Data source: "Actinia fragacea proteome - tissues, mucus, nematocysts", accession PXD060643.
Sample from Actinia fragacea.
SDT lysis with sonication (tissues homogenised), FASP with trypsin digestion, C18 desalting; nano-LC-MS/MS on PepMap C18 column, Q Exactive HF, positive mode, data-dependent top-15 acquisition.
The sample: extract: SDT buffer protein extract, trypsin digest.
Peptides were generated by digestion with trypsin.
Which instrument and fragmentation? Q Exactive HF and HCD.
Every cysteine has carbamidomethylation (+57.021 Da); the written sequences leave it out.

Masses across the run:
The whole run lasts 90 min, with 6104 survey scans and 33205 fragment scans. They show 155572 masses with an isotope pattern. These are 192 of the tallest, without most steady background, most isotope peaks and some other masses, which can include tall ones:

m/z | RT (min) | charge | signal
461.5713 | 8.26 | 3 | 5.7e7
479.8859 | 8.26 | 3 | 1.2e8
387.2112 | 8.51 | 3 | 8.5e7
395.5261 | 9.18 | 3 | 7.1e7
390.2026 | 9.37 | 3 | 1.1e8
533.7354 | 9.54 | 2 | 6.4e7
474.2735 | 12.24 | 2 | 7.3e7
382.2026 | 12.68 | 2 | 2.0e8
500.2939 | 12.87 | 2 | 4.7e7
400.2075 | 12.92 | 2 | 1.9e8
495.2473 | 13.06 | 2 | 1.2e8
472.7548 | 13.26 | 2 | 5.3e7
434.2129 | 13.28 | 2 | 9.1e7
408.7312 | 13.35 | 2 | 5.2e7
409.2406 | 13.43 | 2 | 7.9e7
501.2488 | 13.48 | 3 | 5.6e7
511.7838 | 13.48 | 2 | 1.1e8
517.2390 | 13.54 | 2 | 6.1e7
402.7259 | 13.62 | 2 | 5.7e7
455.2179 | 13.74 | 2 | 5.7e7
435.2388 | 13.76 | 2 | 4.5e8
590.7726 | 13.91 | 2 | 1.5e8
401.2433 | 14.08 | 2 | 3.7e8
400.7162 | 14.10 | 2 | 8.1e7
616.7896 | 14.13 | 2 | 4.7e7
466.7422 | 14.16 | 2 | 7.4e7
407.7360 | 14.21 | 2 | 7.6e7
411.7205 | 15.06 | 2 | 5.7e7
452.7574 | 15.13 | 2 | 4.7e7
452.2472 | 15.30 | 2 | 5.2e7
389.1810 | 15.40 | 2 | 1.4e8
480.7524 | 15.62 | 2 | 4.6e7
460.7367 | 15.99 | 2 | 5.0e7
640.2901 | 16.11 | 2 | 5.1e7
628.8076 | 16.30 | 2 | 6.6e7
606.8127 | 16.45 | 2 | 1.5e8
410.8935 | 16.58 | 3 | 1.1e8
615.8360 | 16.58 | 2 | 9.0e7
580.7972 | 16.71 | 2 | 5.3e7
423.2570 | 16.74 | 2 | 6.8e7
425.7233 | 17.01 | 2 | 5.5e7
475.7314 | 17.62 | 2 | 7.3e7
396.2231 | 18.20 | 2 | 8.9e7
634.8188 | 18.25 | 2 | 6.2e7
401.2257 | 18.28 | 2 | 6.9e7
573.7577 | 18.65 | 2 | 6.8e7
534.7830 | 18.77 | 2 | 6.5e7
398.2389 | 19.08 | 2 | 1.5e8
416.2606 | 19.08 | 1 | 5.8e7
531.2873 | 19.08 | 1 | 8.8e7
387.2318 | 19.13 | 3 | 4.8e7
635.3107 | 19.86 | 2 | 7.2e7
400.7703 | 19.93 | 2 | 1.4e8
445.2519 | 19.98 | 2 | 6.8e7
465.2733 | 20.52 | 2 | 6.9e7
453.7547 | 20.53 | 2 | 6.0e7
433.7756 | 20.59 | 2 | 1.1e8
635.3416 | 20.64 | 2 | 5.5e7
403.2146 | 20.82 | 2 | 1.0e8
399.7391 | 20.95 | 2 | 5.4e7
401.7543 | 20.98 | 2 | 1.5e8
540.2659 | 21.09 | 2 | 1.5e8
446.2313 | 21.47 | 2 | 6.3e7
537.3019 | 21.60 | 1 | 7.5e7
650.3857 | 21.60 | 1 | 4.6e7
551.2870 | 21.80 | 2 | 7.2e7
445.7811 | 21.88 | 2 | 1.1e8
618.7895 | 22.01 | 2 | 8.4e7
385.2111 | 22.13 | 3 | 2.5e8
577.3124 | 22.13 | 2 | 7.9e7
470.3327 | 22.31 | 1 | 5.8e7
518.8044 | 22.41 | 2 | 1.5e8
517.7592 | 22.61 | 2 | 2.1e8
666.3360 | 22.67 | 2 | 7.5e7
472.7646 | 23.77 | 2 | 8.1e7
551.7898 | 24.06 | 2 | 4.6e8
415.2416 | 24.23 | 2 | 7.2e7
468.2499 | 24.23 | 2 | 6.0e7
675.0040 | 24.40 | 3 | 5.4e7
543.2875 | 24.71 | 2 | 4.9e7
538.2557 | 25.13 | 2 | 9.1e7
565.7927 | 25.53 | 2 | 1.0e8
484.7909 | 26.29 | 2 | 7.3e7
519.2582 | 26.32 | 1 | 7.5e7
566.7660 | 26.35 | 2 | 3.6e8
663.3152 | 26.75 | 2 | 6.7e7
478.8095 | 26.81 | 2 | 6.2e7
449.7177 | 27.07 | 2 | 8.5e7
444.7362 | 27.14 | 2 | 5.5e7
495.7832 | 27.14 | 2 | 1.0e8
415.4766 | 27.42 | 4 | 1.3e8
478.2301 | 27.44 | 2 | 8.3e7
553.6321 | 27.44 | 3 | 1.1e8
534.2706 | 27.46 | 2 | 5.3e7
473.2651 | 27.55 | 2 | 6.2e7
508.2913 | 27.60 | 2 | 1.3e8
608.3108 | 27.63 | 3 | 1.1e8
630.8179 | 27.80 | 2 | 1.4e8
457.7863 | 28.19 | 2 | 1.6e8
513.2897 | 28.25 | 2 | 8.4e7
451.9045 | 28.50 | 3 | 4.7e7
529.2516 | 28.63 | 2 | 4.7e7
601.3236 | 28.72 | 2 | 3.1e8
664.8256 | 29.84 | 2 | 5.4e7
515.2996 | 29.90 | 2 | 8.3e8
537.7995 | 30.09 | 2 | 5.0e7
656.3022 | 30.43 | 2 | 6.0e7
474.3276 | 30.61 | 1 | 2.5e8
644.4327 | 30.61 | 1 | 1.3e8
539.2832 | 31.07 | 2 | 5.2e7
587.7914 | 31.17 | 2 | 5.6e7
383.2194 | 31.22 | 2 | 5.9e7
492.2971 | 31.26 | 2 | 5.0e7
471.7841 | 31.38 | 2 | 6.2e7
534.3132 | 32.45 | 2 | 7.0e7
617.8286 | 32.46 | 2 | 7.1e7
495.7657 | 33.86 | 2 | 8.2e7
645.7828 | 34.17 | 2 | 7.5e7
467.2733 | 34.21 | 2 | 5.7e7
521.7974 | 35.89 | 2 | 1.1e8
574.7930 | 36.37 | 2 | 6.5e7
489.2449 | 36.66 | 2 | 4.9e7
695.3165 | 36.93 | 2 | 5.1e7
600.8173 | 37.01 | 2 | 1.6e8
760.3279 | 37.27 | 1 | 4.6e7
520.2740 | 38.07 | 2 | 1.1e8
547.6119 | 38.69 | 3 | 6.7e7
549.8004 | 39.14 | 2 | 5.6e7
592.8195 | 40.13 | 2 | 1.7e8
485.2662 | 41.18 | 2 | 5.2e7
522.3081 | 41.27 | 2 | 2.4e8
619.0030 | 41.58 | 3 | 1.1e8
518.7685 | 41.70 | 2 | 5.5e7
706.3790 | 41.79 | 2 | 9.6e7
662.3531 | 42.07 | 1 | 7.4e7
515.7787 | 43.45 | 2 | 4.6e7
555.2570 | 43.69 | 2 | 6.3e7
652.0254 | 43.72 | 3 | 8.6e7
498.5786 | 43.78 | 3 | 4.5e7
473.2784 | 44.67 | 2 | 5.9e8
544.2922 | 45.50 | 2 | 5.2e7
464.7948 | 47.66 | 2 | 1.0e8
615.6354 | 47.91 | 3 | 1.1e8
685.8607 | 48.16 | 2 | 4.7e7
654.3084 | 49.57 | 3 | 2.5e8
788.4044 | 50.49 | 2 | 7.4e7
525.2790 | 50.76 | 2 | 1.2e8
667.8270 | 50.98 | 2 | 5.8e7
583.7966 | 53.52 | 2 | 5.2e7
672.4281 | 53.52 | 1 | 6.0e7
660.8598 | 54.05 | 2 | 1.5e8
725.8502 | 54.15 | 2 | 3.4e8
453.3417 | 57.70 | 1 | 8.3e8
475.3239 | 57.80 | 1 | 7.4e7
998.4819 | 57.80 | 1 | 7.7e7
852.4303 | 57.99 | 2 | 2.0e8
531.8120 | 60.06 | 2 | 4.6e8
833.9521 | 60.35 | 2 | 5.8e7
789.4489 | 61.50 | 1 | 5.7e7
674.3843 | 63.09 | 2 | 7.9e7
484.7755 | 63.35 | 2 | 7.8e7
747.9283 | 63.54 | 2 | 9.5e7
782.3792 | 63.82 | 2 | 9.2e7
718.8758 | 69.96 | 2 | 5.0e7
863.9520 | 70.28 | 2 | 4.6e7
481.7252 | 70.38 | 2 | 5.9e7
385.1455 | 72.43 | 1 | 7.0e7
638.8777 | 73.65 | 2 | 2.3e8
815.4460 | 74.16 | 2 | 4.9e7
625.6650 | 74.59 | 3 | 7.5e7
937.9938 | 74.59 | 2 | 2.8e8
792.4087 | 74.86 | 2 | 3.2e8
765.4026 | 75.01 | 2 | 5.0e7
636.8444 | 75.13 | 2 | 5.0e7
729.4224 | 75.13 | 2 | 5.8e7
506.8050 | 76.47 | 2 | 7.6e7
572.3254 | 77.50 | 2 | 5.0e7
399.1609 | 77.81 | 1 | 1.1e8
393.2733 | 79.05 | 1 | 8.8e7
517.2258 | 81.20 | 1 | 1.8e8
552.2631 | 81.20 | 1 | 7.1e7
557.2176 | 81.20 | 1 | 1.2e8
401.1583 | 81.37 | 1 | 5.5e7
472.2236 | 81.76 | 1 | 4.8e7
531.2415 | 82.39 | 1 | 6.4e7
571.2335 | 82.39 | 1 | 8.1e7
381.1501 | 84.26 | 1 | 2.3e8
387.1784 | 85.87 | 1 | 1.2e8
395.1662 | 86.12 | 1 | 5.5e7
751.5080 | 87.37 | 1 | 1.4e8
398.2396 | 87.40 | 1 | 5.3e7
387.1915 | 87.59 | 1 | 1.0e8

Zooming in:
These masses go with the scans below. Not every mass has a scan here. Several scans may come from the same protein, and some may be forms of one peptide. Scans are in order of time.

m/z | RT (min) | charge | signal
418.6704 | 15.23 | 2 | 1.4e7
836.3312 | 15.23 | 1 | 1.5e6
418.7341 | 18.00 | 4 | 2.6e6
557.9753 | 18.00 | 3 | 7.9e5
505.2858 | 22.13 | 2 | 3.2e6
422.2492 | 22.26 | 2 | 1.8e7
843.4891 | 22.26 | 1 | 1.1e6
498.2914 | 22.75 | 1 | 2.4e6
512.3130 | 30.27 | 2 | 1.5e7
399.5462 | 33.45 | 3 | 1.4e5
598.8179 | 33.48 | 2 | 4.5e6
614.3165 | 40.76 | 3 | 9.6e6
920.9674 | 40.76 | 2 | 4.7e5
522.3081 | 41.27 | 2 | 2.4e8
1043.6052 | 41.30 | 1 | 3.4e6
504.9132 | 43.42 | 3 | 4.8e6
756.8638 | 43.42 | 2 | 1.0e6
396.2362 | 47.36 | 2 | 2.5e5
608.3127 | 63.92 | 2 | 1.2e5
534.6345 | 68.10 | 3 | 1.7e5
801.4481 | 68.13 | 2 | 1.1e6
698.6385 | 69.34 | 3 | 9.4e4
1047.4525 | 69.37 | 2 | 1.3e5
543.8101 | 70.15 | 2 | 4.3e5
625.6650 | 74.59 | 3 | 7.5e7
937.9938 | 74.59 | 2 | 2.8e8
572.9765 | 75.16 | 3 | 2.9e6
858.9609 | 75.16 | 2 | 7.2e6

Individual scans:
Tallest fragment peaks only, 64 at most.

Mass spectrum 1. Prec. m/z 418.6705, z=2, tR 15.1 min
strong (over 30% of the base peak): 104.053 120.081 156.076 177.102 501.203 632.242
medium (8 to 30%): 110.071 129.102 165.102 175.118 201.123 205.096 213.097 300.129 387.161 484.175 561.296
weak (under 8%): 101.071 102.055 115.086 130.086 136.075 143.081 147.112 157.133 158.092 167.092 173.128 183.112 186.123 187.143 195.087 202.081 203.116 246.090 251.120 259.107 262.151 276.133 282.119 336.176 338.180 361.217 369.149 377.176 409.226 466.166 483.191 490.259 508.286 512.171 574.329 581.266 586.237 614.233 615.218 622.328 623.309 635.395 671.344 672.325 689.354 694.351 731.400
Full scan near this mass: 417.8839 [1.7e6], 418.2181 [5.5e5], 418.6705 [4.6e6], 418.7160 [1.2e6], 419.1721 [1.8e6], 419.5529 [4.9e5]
Fragment ions: 156.076 y1+, 213.097 y2+, 300.129 y3+, 387.161 y4+, 501.203 y5+, 632.242 y6+, 205.096 b2+, 195.087 y2-H2O+, 282.119 y3-H2O+, 369.149 y4-H2O+, 483.191 y5-H2O+, 484.175 y5-NH3+, 614.233 y6-H2O+, 615.218 y6-NH3+, 177.102 a2+, 202.081 internal NS, 246.090 internal MN, 104.053 imm. M, 110.071 imm. H, 120.081 imm. F
Match: GFMNSSGH (0.99)
From: DELTA-actitoxin-Afr1a (B9W5G6, Actinia fragacea)

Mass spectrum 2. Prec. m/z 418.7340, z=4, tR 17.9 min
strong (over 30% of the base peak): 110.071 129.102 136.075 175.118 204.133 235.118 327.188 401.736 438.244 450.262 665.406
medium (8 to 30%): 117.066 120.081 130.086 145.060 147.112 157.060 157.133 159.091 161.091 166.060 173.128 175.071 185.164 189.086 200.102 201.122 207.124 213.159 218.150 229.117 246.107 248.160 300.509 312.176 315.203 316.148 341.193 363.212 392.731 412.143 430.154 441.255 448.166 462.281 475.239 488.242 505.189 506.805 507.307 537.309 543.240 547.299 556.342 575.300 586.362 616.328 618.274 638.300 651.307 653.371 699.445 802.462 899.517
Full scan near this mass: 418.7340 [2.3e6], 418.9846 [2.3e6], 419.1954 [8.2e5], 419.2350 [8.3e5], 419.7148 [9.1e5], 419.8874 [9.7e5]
Fragment ions: 147.112 y1+, 204.133 y2+, 341.193 y3+, 438.244 y4+, 537.309 y5+, 665.406 y6+, 802.462 y7+, 401.736 y7++, 899.517 y8+, 450.262 y8++, 300.509 y8+++, 506.805 y9++, 556.342 y10++, 145.060 b2+, 246.107 b3+, 448.166 b5+, 129.102 y1-H2O+, 130.086 y1-NH3+, 430.154 b5-H2O+, 543.240 b6-H2O+, 117.066 a2+, 161.091 internal TS-CO, 185.164 internal IV-CO, 189.086 internal TS, 201.122 internal DI-CO, 207.124 internal PH-CO, 213.159 internal IV, 229.117 internal DI, 235.118 internal PH, 316.148 internal SDI, 363.212 internal PHK, 462.281 internal PHKV, 110.071 imm. H, 507.307 y9++ isotope
Match: SGTSDIVLPHKVPHGK (0.99)
From: a variant or close relative of DELTA-actitoxin-Afr1a (B9W5G6, Actinia fragacea)

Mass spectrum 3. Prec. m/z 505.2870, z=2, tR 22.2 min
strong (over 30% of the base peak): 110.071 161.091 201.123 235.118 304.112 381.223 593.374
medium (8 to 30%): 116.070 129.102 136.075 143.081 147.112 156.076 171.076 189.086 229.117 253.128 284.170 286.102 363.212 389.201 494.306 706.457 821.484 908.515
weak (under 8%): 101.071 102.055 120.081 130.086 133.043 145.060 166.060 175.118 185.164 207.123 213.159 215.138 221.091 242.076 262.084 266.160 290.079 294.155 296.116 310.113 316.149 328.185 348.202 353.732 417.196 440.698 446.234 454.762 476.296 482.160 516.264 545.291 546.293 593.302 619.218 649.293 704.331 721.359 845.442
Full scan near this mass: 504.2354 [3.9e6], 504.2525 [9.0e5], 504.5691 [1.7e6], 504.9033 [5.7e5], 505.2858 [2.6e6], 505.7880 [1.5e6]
Fragment ions: 147.112 y1+, 284.170 y2+, 381.223 y3+, 494.306 y4+, 593.374 y5+, 706.457 y6+, 353.732 y6++, 821.484 y7+, 908.515 y8+, 454.762 y8++, 189.086 b2+, 304.112 b3+, 417.196 b4+, 516.264 b5+, 129.102 y1-H2O+, 130.086 y1-NH3+, 266.160 y2-H2O+, 363.212 y3-H2O+, 476.296 y4-H2O+, 171.076 b2-H2O+, 286.102 b3-H2O+, 845.442 b8-H2O+, 161.091 a2+, 389.201 a4+, 185.164 internal IV-CO, 201.123 internal DI-CO, 207.123 internal PH-CO, 213.159 internal IV, 229.117 internal DI, 235.118 internal PH, 316.149 internal SDI, 328.185 internal DIV, 348.202 internal LPH, 110.071 imm. H
Match: TSDIVLPHK (0.99)
From: DELTA-actitoxin-Afr1a (B9W5G6, Actinia fragacea)

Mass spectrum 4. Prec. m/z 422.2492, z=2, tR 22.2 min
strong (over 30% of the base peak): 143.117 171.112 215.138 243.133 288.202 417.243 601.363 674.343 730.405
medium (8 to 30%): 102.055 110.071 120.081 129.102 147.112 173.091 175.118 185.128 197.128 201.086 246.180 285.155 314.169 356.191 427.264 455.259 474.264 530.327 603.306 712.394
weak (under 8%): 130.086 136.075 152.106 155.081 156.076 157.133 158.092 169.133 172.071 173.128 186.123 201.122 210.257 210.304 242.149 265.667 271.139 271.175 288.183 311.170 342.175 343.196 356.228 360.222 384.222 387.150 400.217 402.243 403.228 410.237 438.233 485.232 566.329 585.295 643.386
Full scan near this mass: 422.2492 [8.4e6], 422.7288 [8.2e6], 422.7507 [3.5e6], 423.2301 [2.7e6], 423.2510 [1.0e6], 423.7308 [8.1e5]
Fragment ions: 147.112 y1+, 246.180 y2+, 360.222 y3+, 417.243 y4+, 530.327 y5+, 265.667 y5++, 601.363 y6+, 730.405 y7+, 243.133 b2+, 314.169 b3+, 129.102 y1-H2O+, 130.086 y1-NH3+, 343.196 y3-NH3+, 400.217 y4-NH3+, 712.394 y7-H2O+, 215.138 a2+, 143.117 internal LG-CO, 157.133 internal AL-CO, 171.112 internal LG, 172.071 internal GN, 173.091 internal EA-CO, 185.128 internal AL, 201.086 internal EA, 242.149 internal ALG, 271.139 internal GNV, 285.155 internal LGN, 356.191 internal ALGN, 384.222 internal LGNV, 102.055 imm. E
Match: LEALGNVK (0.99)
From: DELTA-actitoxin-Afr1a (B9W5G6, Actinia fragacea)

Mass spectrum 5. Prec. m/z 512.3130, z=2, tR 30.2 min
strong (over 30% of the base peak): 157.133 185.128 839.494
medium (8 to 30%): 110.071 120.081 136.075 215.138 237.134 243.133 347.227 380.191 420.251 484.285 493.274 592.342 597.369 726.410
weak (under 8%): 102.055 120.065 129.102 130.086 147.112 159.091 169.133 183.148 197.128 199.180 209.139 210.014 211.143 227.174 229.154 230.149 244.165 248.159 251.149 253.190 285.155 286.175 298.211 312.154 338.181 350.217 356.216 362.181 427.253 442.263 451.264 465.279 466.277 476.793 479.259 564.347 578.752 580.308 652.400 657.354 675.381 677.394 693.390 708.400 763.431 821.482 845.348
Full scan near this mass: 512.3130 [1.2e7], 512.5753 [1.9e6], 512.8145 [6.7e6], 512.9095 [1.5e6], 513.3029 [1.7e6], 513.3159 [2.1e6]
Fragment ions: 147.112 y1+, 248.159 y2+, 347.227 y3+, 484.285 y4+, 597.369 y5+, 726.410 y6+, 839.494 y7+, 420.251 y7++, 476.793 y8++, 185.128 b2+, 298.211 b3+, 427.253 b4+, 677.394 b6+, 129.102 y1-H2O+, 130.086 y1-NH3+, 230.149 y2-H2O+, 466.277 y4-H2O+, 708.400 y6-H2O+, 821.482 y7-H2O+, 157.133 a2+, 199.180 internal IL-CO, 209.139 internal HV-CO, 215.138 internal LE-CO, 227.174 internal IL, 237.134 internal HV, 243.133 internal LE, 251.149 internal IH, 338.181 internal HVT, 350.217 internal IHV, 356.216 internal ILE, 362.181 internal EIH-H2O, 380.191 internal EIH, 451.264 internal IHVT, 479.259 internal EIHV, 493.274 internal LEIH, 102.055 imm. E, 110.071 imm. H
Match: AILEIHVTK (0.99)
From: DELTA-actitoxin-Afr1a (B9W5G6, Actinia fragacea)

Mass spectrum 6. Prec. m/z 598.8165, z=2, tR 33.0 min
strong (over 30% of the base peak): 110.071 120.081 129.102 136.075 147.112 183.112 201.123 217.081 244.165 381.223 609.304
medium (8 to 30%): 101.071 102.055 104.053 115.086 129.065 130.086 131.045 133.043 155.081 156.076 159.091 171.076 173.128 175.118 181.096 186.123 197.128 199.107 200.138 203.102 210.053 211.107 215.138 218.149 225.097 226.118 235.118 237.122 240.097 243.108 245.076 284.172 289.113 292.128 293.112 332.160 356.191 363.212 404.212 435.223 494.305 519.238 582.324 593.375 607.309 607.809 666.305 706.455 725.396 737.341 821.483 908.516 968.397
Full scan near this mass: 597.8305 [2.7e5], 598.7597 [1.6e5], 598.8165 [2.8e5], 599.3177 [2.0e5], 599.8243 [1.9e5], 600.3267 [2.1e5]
Relative to scan 3, the neutral mass is about 187.06 Da heavier. Shared peaks include scan 3's y1+, y2+, y3+, y4+, y5+, y6+, y7+ and y8+.
Fragment ions: 147.112 y1+, 284.172 y2+, 381.223 y3+, 494.305 y4+, 593.375 y5+, 706.455 y6+, 821.483 y7+, 908.516 y8+, 131.045 b1+, 289.113 b3+, 129.102 y1-H2O+, 130.086 y1-NH3+, 363.212 y3-H2O+, 110.071 imm. H
Match: [Carbamyl]-SGTSDIVLPHK (0.85)
From: DELTA-actitoxin-Afr1a (B9W5G6, Actinia fragacea)

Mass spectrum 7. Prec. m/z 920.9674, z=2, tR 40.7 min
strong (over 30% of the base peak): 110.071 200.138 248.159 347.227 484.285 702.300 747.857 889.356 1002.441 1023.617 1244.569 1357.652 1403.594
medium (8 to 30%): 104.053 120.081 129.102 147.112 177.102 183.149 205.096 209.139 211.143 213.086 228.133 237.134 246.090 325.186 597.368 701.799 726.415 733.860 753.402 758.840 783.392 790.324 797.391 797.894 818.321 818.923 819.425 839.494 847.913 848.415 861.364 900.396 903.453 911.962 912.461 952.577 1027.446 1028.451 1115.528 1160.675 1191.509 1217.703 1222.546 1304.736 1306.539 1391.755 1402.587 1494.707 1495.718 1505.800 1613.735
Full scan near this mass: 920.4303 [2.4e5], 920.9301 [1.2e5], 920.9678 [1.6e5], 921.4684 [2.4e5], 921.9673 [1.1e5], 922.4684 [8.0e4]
Against scan 5, this peptide measures about 817.31 Da heavier. Recurring here: that scan's y1+, y2+, y3+, y4+, y5+, y6+ and y7+. Shifted by that mass: that scan's b2+ to 1002.441 (b10+ here), b3+ to 1115.528 (b11+ here), b4+ to 1244.569 (b12+ here), b6+ to 1494.707 (b14+ here).
Fragment ions: 147.112 y1+, 248.159 y2+, 347.227 y3+, 484.285 y4+, 597.368 y5+, 726.415 y6+, 839.494 y7+, 952.577 y8+, 1023.617 y9+, 1160.675 y10+, 1217.703 y11+, 1304.736 y12+, 1391.755 y13+, 1505.800 y14+, 753.402 y14++, 818.923 y15++, 205.096 b2+, 818.321 b8+, 889.356 b9+, 1002.441 b10+, 1115.528 b11+, 1244.569 b12+, 1357.652 b13+, 1494.707 b14+, 747.857 b14++, 797.391 b15++, 847.913 b16++, 129.102 y1-H2O+, 177.102 a2+, 790.324 a8+, 861.364 a9+, 911.962 precursor-H2O++, 912.461 precursor-NH3++, 209.139 internal HV-CO, 237.134 internal HV, 246.090 internal MN, 104.053 imm. M, 110.071 imm. H, 120.081 imm. F, 797.894 b15++ isotope, 819.425 y15++ isotope, 848.415 b16++ isotope, 1495.718 b14+ isotope
Match: GFMNSSGHAILEIHVTK (0.99)
From: DELTA-actitoxin-Afr1a (B9W5G6, Actinia fragacea)

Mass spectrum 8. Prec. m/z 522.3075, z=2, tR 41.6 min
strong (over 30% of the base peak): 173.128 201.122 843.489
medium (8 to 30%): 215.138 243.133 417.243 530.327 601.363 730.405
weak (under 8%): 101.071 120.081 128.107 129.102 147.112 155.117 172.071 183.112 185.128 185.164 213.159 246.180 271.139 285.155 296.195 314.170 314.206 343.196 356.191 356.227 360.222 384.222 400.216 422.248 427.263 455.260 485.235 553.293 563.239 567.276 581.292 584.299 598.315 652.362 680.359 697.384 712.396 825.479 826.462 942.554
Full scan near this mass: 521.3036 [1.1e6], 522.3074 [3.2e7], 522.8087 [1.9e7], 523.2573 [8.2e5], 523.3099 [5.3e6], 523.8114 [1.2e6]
Against scan 4, this peptide measures about 200.12 Da heavier. The peaks in common include that scan's y1+, y2+, y3+, y4+, y5+, y6+ and y7+.
Fragment ions: 147.112 y1+, 246.180 y2+, 360.222 y3+, 417.243 y4+, 530.327 y5+, 601.363 y6+, 730.405 y7+, 843.489 y8+, 422.248 y8++, 942.554 y9+, 201.122 b2+, 314.206 b3+, 129.102 y1-H2O+, 343.196 y3-NH3+, 400.216 y4-NH3+, 712.396 y7-H2O+, 825.479 y8-H2O+, 826.462 y8-NH3+, 183.112 b2-H2O+, 296.195 b3-H2O+, 173.128 a2+, 172.071 internal GN, 185.128 internal AL, 185.164 internal VL-CO, 213.159 internal VL, 215.138 internal LE-CO, 243.133 internal LE, 271.139 internal GNV, 285.155 internal LGN, 314.170 internal LEA, 356.191 internal ALGN, 384.222 internal LGNV
Match: TVLEALGNVK (0.99)
From: DELTA-actitoxin-Afr1a (B9W5G6, Actinia fragacea)

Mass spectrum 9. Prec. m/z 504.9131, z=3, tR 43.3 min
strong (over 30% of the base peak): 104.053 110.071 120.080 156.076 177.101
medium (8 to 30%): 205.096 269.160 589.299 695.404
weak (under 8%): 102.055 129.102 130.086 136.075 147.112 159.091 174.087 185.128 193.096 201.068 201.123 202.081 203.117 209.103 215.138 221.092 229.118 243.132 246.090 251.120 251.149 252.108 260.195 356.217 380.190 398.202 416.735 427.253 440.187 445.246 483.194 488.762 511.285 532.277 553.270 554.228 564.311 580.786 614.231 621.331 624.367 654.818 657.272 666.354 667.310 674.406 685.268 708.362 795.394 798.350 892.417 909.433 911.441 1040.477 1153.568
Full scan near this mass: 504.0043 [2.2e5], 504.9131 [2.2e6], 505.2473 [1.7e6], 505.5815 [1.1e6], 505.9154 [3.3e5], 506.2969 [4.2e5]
Compared with scan 7, the neutral mass is about 328.20 Da lighter. The peaks in common include scan 7's b2+. Shifted by that mass: scan 7's y5+ to 269.160 (y2+ here), y6+ to 398.202 (y3+ here), y7+ to 511.285 (y4+ here), y8+ to 624.367 (y5+ here), y9+ to 695.404 (y6+ here).
Fragment ions: 156.076 y1+, 269.160 y2+, 398.202 y3+, 511.285 y4+, 624.367 y5+, 695.404 y6+, 416.735 y7++, 445.246 y8++, 488.762 y9++, 532.277 y10++, 589.299 y11++, 654.818 y12++, 205.096 b2+, 251.149 y2-H2O+, 380.190 y3-H2O+, 580.786 y11-NH3++, 177.101 a2+, 174.087 internal NS-CO, 185.128 internal AI, 202.081 internal NS, 209.103 internal HA, 215.138 internal LE-CO, 243.132 internal LE, 246.090 internal MN, 356.217 internal ILE, 427.253 internal AILE, 102.055 imm. E, 104.053 imm. M, 110.071 imm. H, 120.080 imm. F
Match: GFMNSSGHAILEIH (0.99)
From: DELTA-actitoxin-Afr1a (B9W5G6, Actinia fragacea)

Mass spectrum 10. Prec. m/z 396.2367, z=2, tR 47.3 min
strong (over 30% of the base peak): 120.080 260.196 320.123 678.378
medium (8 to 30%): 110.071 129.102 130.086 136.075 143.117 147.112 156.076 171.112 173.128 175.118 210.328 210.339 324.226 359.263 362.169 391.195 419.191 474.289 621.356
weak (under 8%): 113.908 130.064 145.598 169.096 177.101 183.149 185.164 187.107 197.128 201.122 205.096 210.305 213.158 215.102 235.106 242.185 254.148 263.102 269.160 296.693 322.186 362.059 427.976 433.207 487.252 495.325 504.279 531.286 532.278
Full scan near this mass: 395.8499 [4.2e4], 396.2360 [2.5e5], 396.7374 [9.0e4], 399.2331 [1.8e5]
Fragment ions: 147.112 y1+, 260.196 y2+, 359.263 y3+, 474.289 y4+, 621.356 y5+, 678.378 y6+, 171.112 b2+, 433.207 b4+, 532.278 b5+, 129.102 y1-H2O+, 130.086 y1-NH3+, 242.185 y2-H2O+, 143.117 a2+, 504.279 a5+, 177.101 internal GF-CO, 185.164 internal VL-CO, 187.107 internal DV-CO, 205.096 internal GF, 213.158 internal VL, 215.102 internal DV, 235.106 internal FD-CO, 263.102 internal FD, 320.123 internal GFD, 362.169 internal FDV, 419.191 internal GFDV, 120.080 imm. F
Match: LGFDVLK (0.99)
From: DELTA-actitoxin-Afr1a (B9W5G6, Actinia fragacea)

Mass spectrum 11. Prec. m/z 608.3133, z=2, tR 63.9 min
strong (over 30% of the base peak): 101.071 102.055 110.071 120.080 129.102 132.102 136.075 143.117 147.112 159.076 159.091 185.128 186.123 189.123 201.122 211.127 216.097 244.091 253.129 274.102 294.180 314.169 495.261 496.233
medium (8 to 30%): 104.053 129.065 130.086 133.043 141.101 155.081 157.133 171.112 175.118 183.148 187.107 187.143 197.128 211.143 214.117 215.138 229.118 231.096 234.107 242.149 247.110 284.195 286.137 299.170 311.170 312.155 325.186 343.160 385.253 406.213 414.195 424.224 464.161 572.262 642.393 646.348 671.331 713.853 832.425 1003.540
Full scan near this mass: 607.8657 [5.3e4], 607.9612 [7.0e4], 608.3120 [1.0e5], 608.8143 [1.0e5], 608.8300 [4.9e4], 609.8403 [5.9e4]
Fragment ions: 132.102 y1+, 189.123 y2+, 159.076 b2+, 274.102 b3+, 572.262 b7+, 671.331 b8+, 171.112 y2-H2O+, 242.149 y3-H2O+, 299.170 y4-H2O+, 414.195 y5-H2O+
Match: SADVAGAVIDGAGL (0.90)
From: DELTA-actitoxin-Afr1a (B9W5G6, Actinia fragacea)

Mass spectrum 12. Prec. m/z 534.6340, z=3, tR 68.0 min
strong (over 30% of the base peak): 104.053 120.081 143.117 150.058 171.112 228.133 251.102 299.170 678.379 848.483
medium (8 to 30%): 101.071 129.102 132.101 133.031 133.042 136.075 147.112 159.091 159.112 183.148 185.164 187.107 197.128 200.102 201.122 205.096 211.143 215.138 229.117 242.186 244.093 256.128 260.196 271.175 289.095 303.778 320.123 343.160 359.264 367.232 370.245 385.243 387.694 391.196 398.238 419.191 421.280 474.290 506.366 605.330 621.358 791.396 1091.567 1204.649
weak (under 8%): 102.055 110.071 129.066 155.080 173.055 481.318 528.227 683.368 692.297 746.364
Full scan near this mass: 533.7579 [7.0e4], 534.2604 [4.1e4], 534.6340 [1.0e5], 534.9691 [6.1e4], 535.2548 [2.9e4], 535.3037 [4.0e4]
Compared with scan 10, this peptide measures about 810.42 Da heavier. Recurring here: that scan's y1+, y2+, y3+, y4+, y5+ and y6+.
Fragment ions: 147.112 y1+, 260.196 y2+, 359.264 y3+, 474.290 y4+, 621.358 y5+, 678.379 y6+, 848.483 y8+, 1091.567 y11+, 1204.649 y12+, 171.112 b2+, 228.133 b3+, 299.170 b4+, 398.238 b5+, 683.368 b8+, 129.102 y1-H2O+, 242.186 y2-H2O+, 143.117 a2+, 271.175 a4+, 370.245 a5+, 101.071 internal AG-CO, 129.066 internal AG, 173.055 internal DG, 200.102 internal AGA, 201.122 internal ID-CO, 205.096 internal GF, 229.117 internal ID, 244.093 internal DGA, 320.123 internal GFD, 419.191 internal GFDV, 120.081 imm. F
Match: VAGAVIDGAGLGFDVLK (0.99)
From: DELTA-actitoxin-Afr1a (B9W5G6, Actinia fragacea)

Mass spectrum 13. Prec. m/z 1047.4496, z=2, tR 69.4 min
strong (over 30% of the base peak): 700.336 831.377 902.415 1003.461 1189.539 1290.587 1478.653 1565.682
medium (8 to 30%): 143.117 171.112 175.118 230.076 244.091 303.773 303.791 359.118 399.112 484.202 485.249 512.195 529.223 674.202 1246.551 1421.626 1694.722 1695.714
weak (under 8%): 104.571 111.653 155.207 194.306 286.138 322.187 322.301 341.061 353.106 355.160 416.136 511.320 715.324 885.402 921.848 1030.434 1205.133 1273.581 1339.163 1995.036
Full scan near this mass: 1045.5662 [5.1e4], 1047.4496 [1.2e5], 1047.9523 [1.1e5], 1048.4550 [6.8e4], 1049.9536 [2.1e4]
Fragment ions: 175.118 y1+, 322.187 y2+, 485.249 y3+, 700.336 y5+, 831.377 y6+, 902.415 y7+, 1003.461 y8+, 1189.539 y9+, 1290.587 y10+, 1421.626 y11+, 1478.653 y12+, 1565.682 y13+, 1694.722 y14+, 171.112 b2+, 286.138 b3+, 529.223 b5+, 512.195 b5-NH3+, 143.117 a2+, 230.076 internal DN, 244.091 internal NE, 359.118 internal DNE, 1695.714 y14+ isotope
Match: GIDNESGMTWTAMNTYFR (0.99)
From: a variant or close relative of DELTA-actitoxin-Afr1a (B9W5G6, Actinia fragacea)

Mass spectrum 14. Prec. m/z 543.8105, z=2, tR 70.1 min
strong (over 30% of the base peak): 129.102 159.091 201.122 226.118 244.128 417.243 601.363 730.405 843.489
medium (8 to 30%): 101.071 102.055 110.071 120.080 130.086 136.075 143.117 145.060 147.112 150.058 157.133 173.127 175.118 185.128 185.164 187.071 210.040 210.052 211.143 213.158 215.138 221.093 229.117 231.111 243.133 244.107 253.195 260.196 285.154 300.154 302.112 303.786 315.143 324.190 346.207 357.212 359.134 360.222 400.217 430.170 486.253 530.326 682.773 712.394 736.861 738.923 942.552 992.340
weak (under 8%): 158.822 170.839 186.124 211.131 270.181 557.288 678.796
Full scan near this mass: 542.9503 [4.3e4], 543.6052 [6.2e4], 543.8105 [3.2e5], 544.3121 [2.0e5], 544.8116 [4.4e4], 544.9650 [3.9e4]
Relative to scan 8, this peptide measures about 43.01 Da heavier. Shared peaks include scan 8's y1+, y3+, y4+, y5+, y6+, y7+, y8+ and y9+. Moved by the same mass: that scan's b2+ to 244.128, b3+ to 357.212.
Fragment ions: 147.112 y1+, 360.222 y3+, 417.243 y4+, 530.326 y5+, 601.363 y6+, 730.405 y7+, 843.489 y8+, 942.552 y9+, 145.060 b1+, 244.128 b2+, 357.212 b3+, 486.253 b4+, 557.288 b5+, 129.102 y1-H2O+, 130.086 y1-NH3+, 400.217 y4-NH3+, 712.394 y7-H2O+, 226.118 b2-H2O+, 157.133 internal AL-CO, 185.128 internal AL, 185.164 internal VL-CO, 213.158 internal VL, 215.138 internal LE-CO, 243.133 internal LE, 285.154 internal LGN, 102.055 imm. E
Match: [Carbamyl]-TVLEALGNVK (0.90)
From: DELTA-actitoxin-Afr1a (B9W5G6, Actinia fragacea)

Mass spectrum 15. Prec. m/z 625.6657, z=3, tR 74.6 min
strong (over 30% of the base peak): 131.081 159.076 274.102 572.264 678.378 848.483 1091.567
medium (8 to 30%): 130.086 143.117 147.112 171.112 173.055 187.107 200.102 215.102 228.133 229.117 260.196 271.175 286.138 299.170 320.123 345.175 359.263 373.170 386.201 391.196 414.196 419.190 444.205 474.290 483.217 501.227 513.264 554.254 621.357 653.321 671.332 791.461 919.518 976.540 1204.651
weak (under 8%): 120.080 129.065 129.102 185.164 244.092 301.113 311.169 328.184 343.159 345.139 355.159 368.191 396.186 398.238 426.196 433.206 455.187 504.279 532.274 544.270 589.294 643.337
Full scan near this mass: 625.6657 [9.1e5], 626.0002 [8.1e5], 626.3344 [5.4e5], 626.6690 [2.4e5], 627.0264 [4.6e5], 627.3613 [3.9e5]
Compared with scan 12, this peptide measures about 273.10 Da heavier. Recurring here: that scan's y2+, y3+, y4+, y5+, y6+, y8+, y11+ and y12+. Moved by the same mass: that scan's b2+ to 444.205 (b5+ here), b3+ to 501.227 (b6+ here), b4+ to 572.264 (b7+ here), b5+ to 671.332 (b8+ here).
Fragment ions: 147.112 y1+, 260.196 y2+, 359.263 y3+, 474.290 y4+, 621.357 y5+, 678.378 y6+, 791.461 y7+, 848.483 y8+, 919.518 y9+, 976.540 y10+, 1091.567 y11+, 1204.651 y12+, 159.076 b2+, 274.102 b3+, 373.170 b4+, 444.205 b5+, 501.227 b6+, 572.264 b7+, 671.332 b8+, 129.102 y1-H2O+, 130.086 y1-NH3+, 355.159 b4-H2O+, 426.196 b5-H2O+, 483.217 b6-H2O+, 554.254 b7-H2O+, 653.321 b8-H2O+, 131.081 a2+, 345.175 a4+, 544.270 a7+, 643.337 a8+, 129.065 internal AG, 143.117 internal VA-CO, 171.112 internal VA, 173.055 internal DG, 187.107 internal DV-CO, 200.102 internal AGA, 215.102 internal DV, 228.133 internal VAG, 229.117 internal ID, 244.092 internal DGA, 286.138 internal ADV, 299.170 internal VAGA, 301.113 internal DGAG, 320.123 internal GFD, 328.184 internal VID, 343.159 internal DVAG, 419.190 internal GFDV, 433.206 internal LGFD, 120.080 imm. F
Match: SADVAGAVIDGAGLGFDVLK (0.99)
From: DELTA-actitoxin-Afr1a (B9W5G6, Actinia fragacea)

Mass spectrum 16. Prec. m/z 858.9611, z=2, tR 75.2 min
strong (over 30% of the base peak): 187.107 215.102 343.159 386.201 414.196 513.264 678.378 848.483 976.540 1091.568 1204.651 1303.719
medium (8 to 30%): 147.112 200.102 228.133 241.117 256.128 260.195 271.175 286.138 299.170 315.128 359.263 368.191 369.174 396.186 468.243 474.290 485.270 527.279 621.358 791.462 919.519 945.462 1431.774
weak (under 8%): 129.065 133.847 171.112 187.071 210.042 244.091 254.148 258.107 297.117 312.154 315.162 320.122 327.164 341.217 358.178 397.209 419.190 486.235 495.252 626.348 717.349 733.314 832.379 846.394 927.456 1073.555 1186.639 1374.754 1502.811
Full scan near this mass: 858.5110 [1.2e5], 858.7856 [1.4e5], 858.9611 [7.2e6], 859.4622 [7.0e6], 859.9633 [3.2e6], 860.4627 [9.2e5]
Against scan 12, the neutral mass is about 115.03 Da heavier. Shared peaks include that scan's y2+, y3+, y4+, y5+, y6+, y8+, y11+ and y12+. Moved by the same mass: scan 12's b2+ to 286.138 (b3+ here), b3+ to 343.159 (b4+ here), b4+ to 414.196 (b5+ here), b5+ to 513.264 (b6+ here).
Fragment ions: 147.112 y1+, 260.195 y2+, 359.263 y3+, 474.290 y4+, 621.358 y5+, 678.378 y6+, 791.462 y7+, 848.483 y8+, 919.519 y9+, 976.540 y10+, 1091.568 y11+, 1204.651 y12+, 1303.719 y13+, 1374.754 y14+, 1431.774 y15+, 1502.811 y16+, 215.102 b2+, 286.138 b3+, 343.159 b4+, 414.196 b5+, 513.264 b6+, 626.348 b7+, 1073.555 y11-H2O+, 1186.639 y12-H2O+, 396.186 b5-H2O+, 495.252 b6-H2O+, 187.107 a2+, 315.162 a4+, 386.201 a5+, 485.270 a6+, 129.065 internal AG, 171.112 internal VA, 200.102 internal AGA, 228.133 internal VAG, 244.091 internal DGA, 299.170 internal VAGA, 320.122 internal GFD, 341.217 internal GAVI, 419.190 internal GFDV
Match: DVAGAVIDGAGLGFDVLK (0.99)
From: DELTA-actitoxin-Afr1a (B9W5G6, Actinia fragacea)

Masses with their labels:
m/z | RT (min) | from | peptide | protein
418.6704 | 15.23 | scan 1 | GFMNSSGH | DELTA-actitoxin-Afr1a (B9W5G6)
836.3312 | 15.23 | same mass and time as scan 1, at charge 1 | GFMNSSGH | DELTA-actitoxin-Afr1a (B9W5G6)
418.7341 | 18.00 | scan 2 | SGTSDIVLPHKVPHGK | a variant or close relative of DELTA-actitoxin-Afr1a (B9W5G6)
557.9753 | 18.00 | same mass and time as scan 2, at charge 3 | SGTSDIVLPHKVPHGK | a variant or close relative of DELTA-actitoxin-Afr1a (B9W5G6)
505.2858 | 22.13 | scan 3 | TSDIVLPHK | DELTA-actitoxin-Afr1a (B9W5G6)
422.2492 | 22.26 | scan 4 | LEALGNVK | DELTA-actitoxin-Afr1a (B9W5G6)
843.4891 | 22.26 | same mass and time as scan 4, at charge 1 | LEALGNVK | DELTA-actitoxin-Afr1a (B9W5G6)
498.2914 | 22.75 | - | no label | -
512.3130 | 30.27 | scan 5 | AILEIHVTK | DELTA-actitoxin-Afr1a (B9W5G6)
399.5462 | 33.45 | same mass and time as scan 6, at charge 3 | [Carbamyl]-SGTSDIVLPHK | DELTA-actitoxin-Afr1a (B9W5G6)
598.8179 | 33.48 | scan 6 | [Carbamyl]-SGTSDIVLPHK | DELTA-actitoxin-Afr1a (B9W5G6)
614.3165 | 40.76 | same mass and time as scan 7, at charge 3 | GFMNSSGHAILEIHVTK | DELTA-actitoxin-Afr1a (B9W5G6)
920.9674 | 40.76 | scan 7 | GFMNSSGHAILEIHVTK | DELTA-actitoxin-Afr1a (B9W5G6)
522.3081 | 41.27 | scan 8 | TVLEALGNVK | DELTA-actitoxin-Afr1a (B9W5G6)
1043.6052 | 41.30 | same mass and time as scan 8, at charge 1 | TVLEALGNVK | DELTA-actitoxin-Afr1a (B9W5G6)
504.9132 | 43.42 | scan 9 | GFMNSSGHAILEIH | DELTA-actitoxin-Afr1a (B9W5G6)
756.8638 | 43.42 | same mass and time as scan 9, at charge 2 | GFMNSSGHAILEIH | DELTA-actitoxin-Afr1a (B9W5G6)
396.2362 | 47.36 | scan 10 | LGFDVLK | DELTA-actitoxin-Afr1a (B9W5G6)
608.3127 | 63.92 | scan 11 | SADVAGAVIDGAGL | DELTA-actitoxin-Afr1a (B9W5G6)
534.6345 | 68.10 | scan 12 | VAGAVIDGAGLGFDVLK | DELTA-actitoxin-Afr1a (B9W5G6)
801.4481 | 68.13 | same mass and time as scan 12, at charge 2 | VAGAVIDGAGLGFDVLK | DELTA-actitoxin-Afr1a (B9W5G6)
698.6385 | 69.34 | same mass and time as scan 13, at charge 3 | GIDNESGMTWTAMNTYFR | a variant or close relative of DELTA-actitoxin-Afr1a (B9W5G6)
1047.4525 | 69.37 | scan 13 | GIDNESGMTWTAMNTYFR | a variant or close relative of DELTA-actitoxin-Afr1a (B9W5G6)
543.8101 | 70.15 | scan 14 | [Carbamyl]-TVLEALGNVK | DELTA-actitoxin-Afr1a (B9W5G6)
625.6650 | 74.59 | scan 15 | SADVAGAVIDGAGLGFDVLK | DELTA-actitoxin-Afr1a (B9W5G6)
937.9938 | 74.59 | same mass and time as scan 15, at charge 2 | SADVAGAVIDGAGLGFDVLK | DELTA-actitoxin-Afr1a (B9W5G6)
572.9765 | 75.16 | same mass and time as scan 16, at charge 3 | DVAGAVIDGAGLGFDVLK | DELTA-actitoxin-Afr1a (B9W5G6)
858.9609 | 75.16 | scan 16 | DVAGAVIDGAGLGFDVLK | DELTA-actitoxin-Afr1a (B9W5G6)

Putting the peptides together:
- Scans 1, 2, 3, 4, 5, 6, 7, 8, 9, 10, 11, 12, 13, 14, 15 and 16: 15 peptides of DELTA-actitoxin-Afr1a (B9W5G6, Actinia fragacea) or of its close relatives.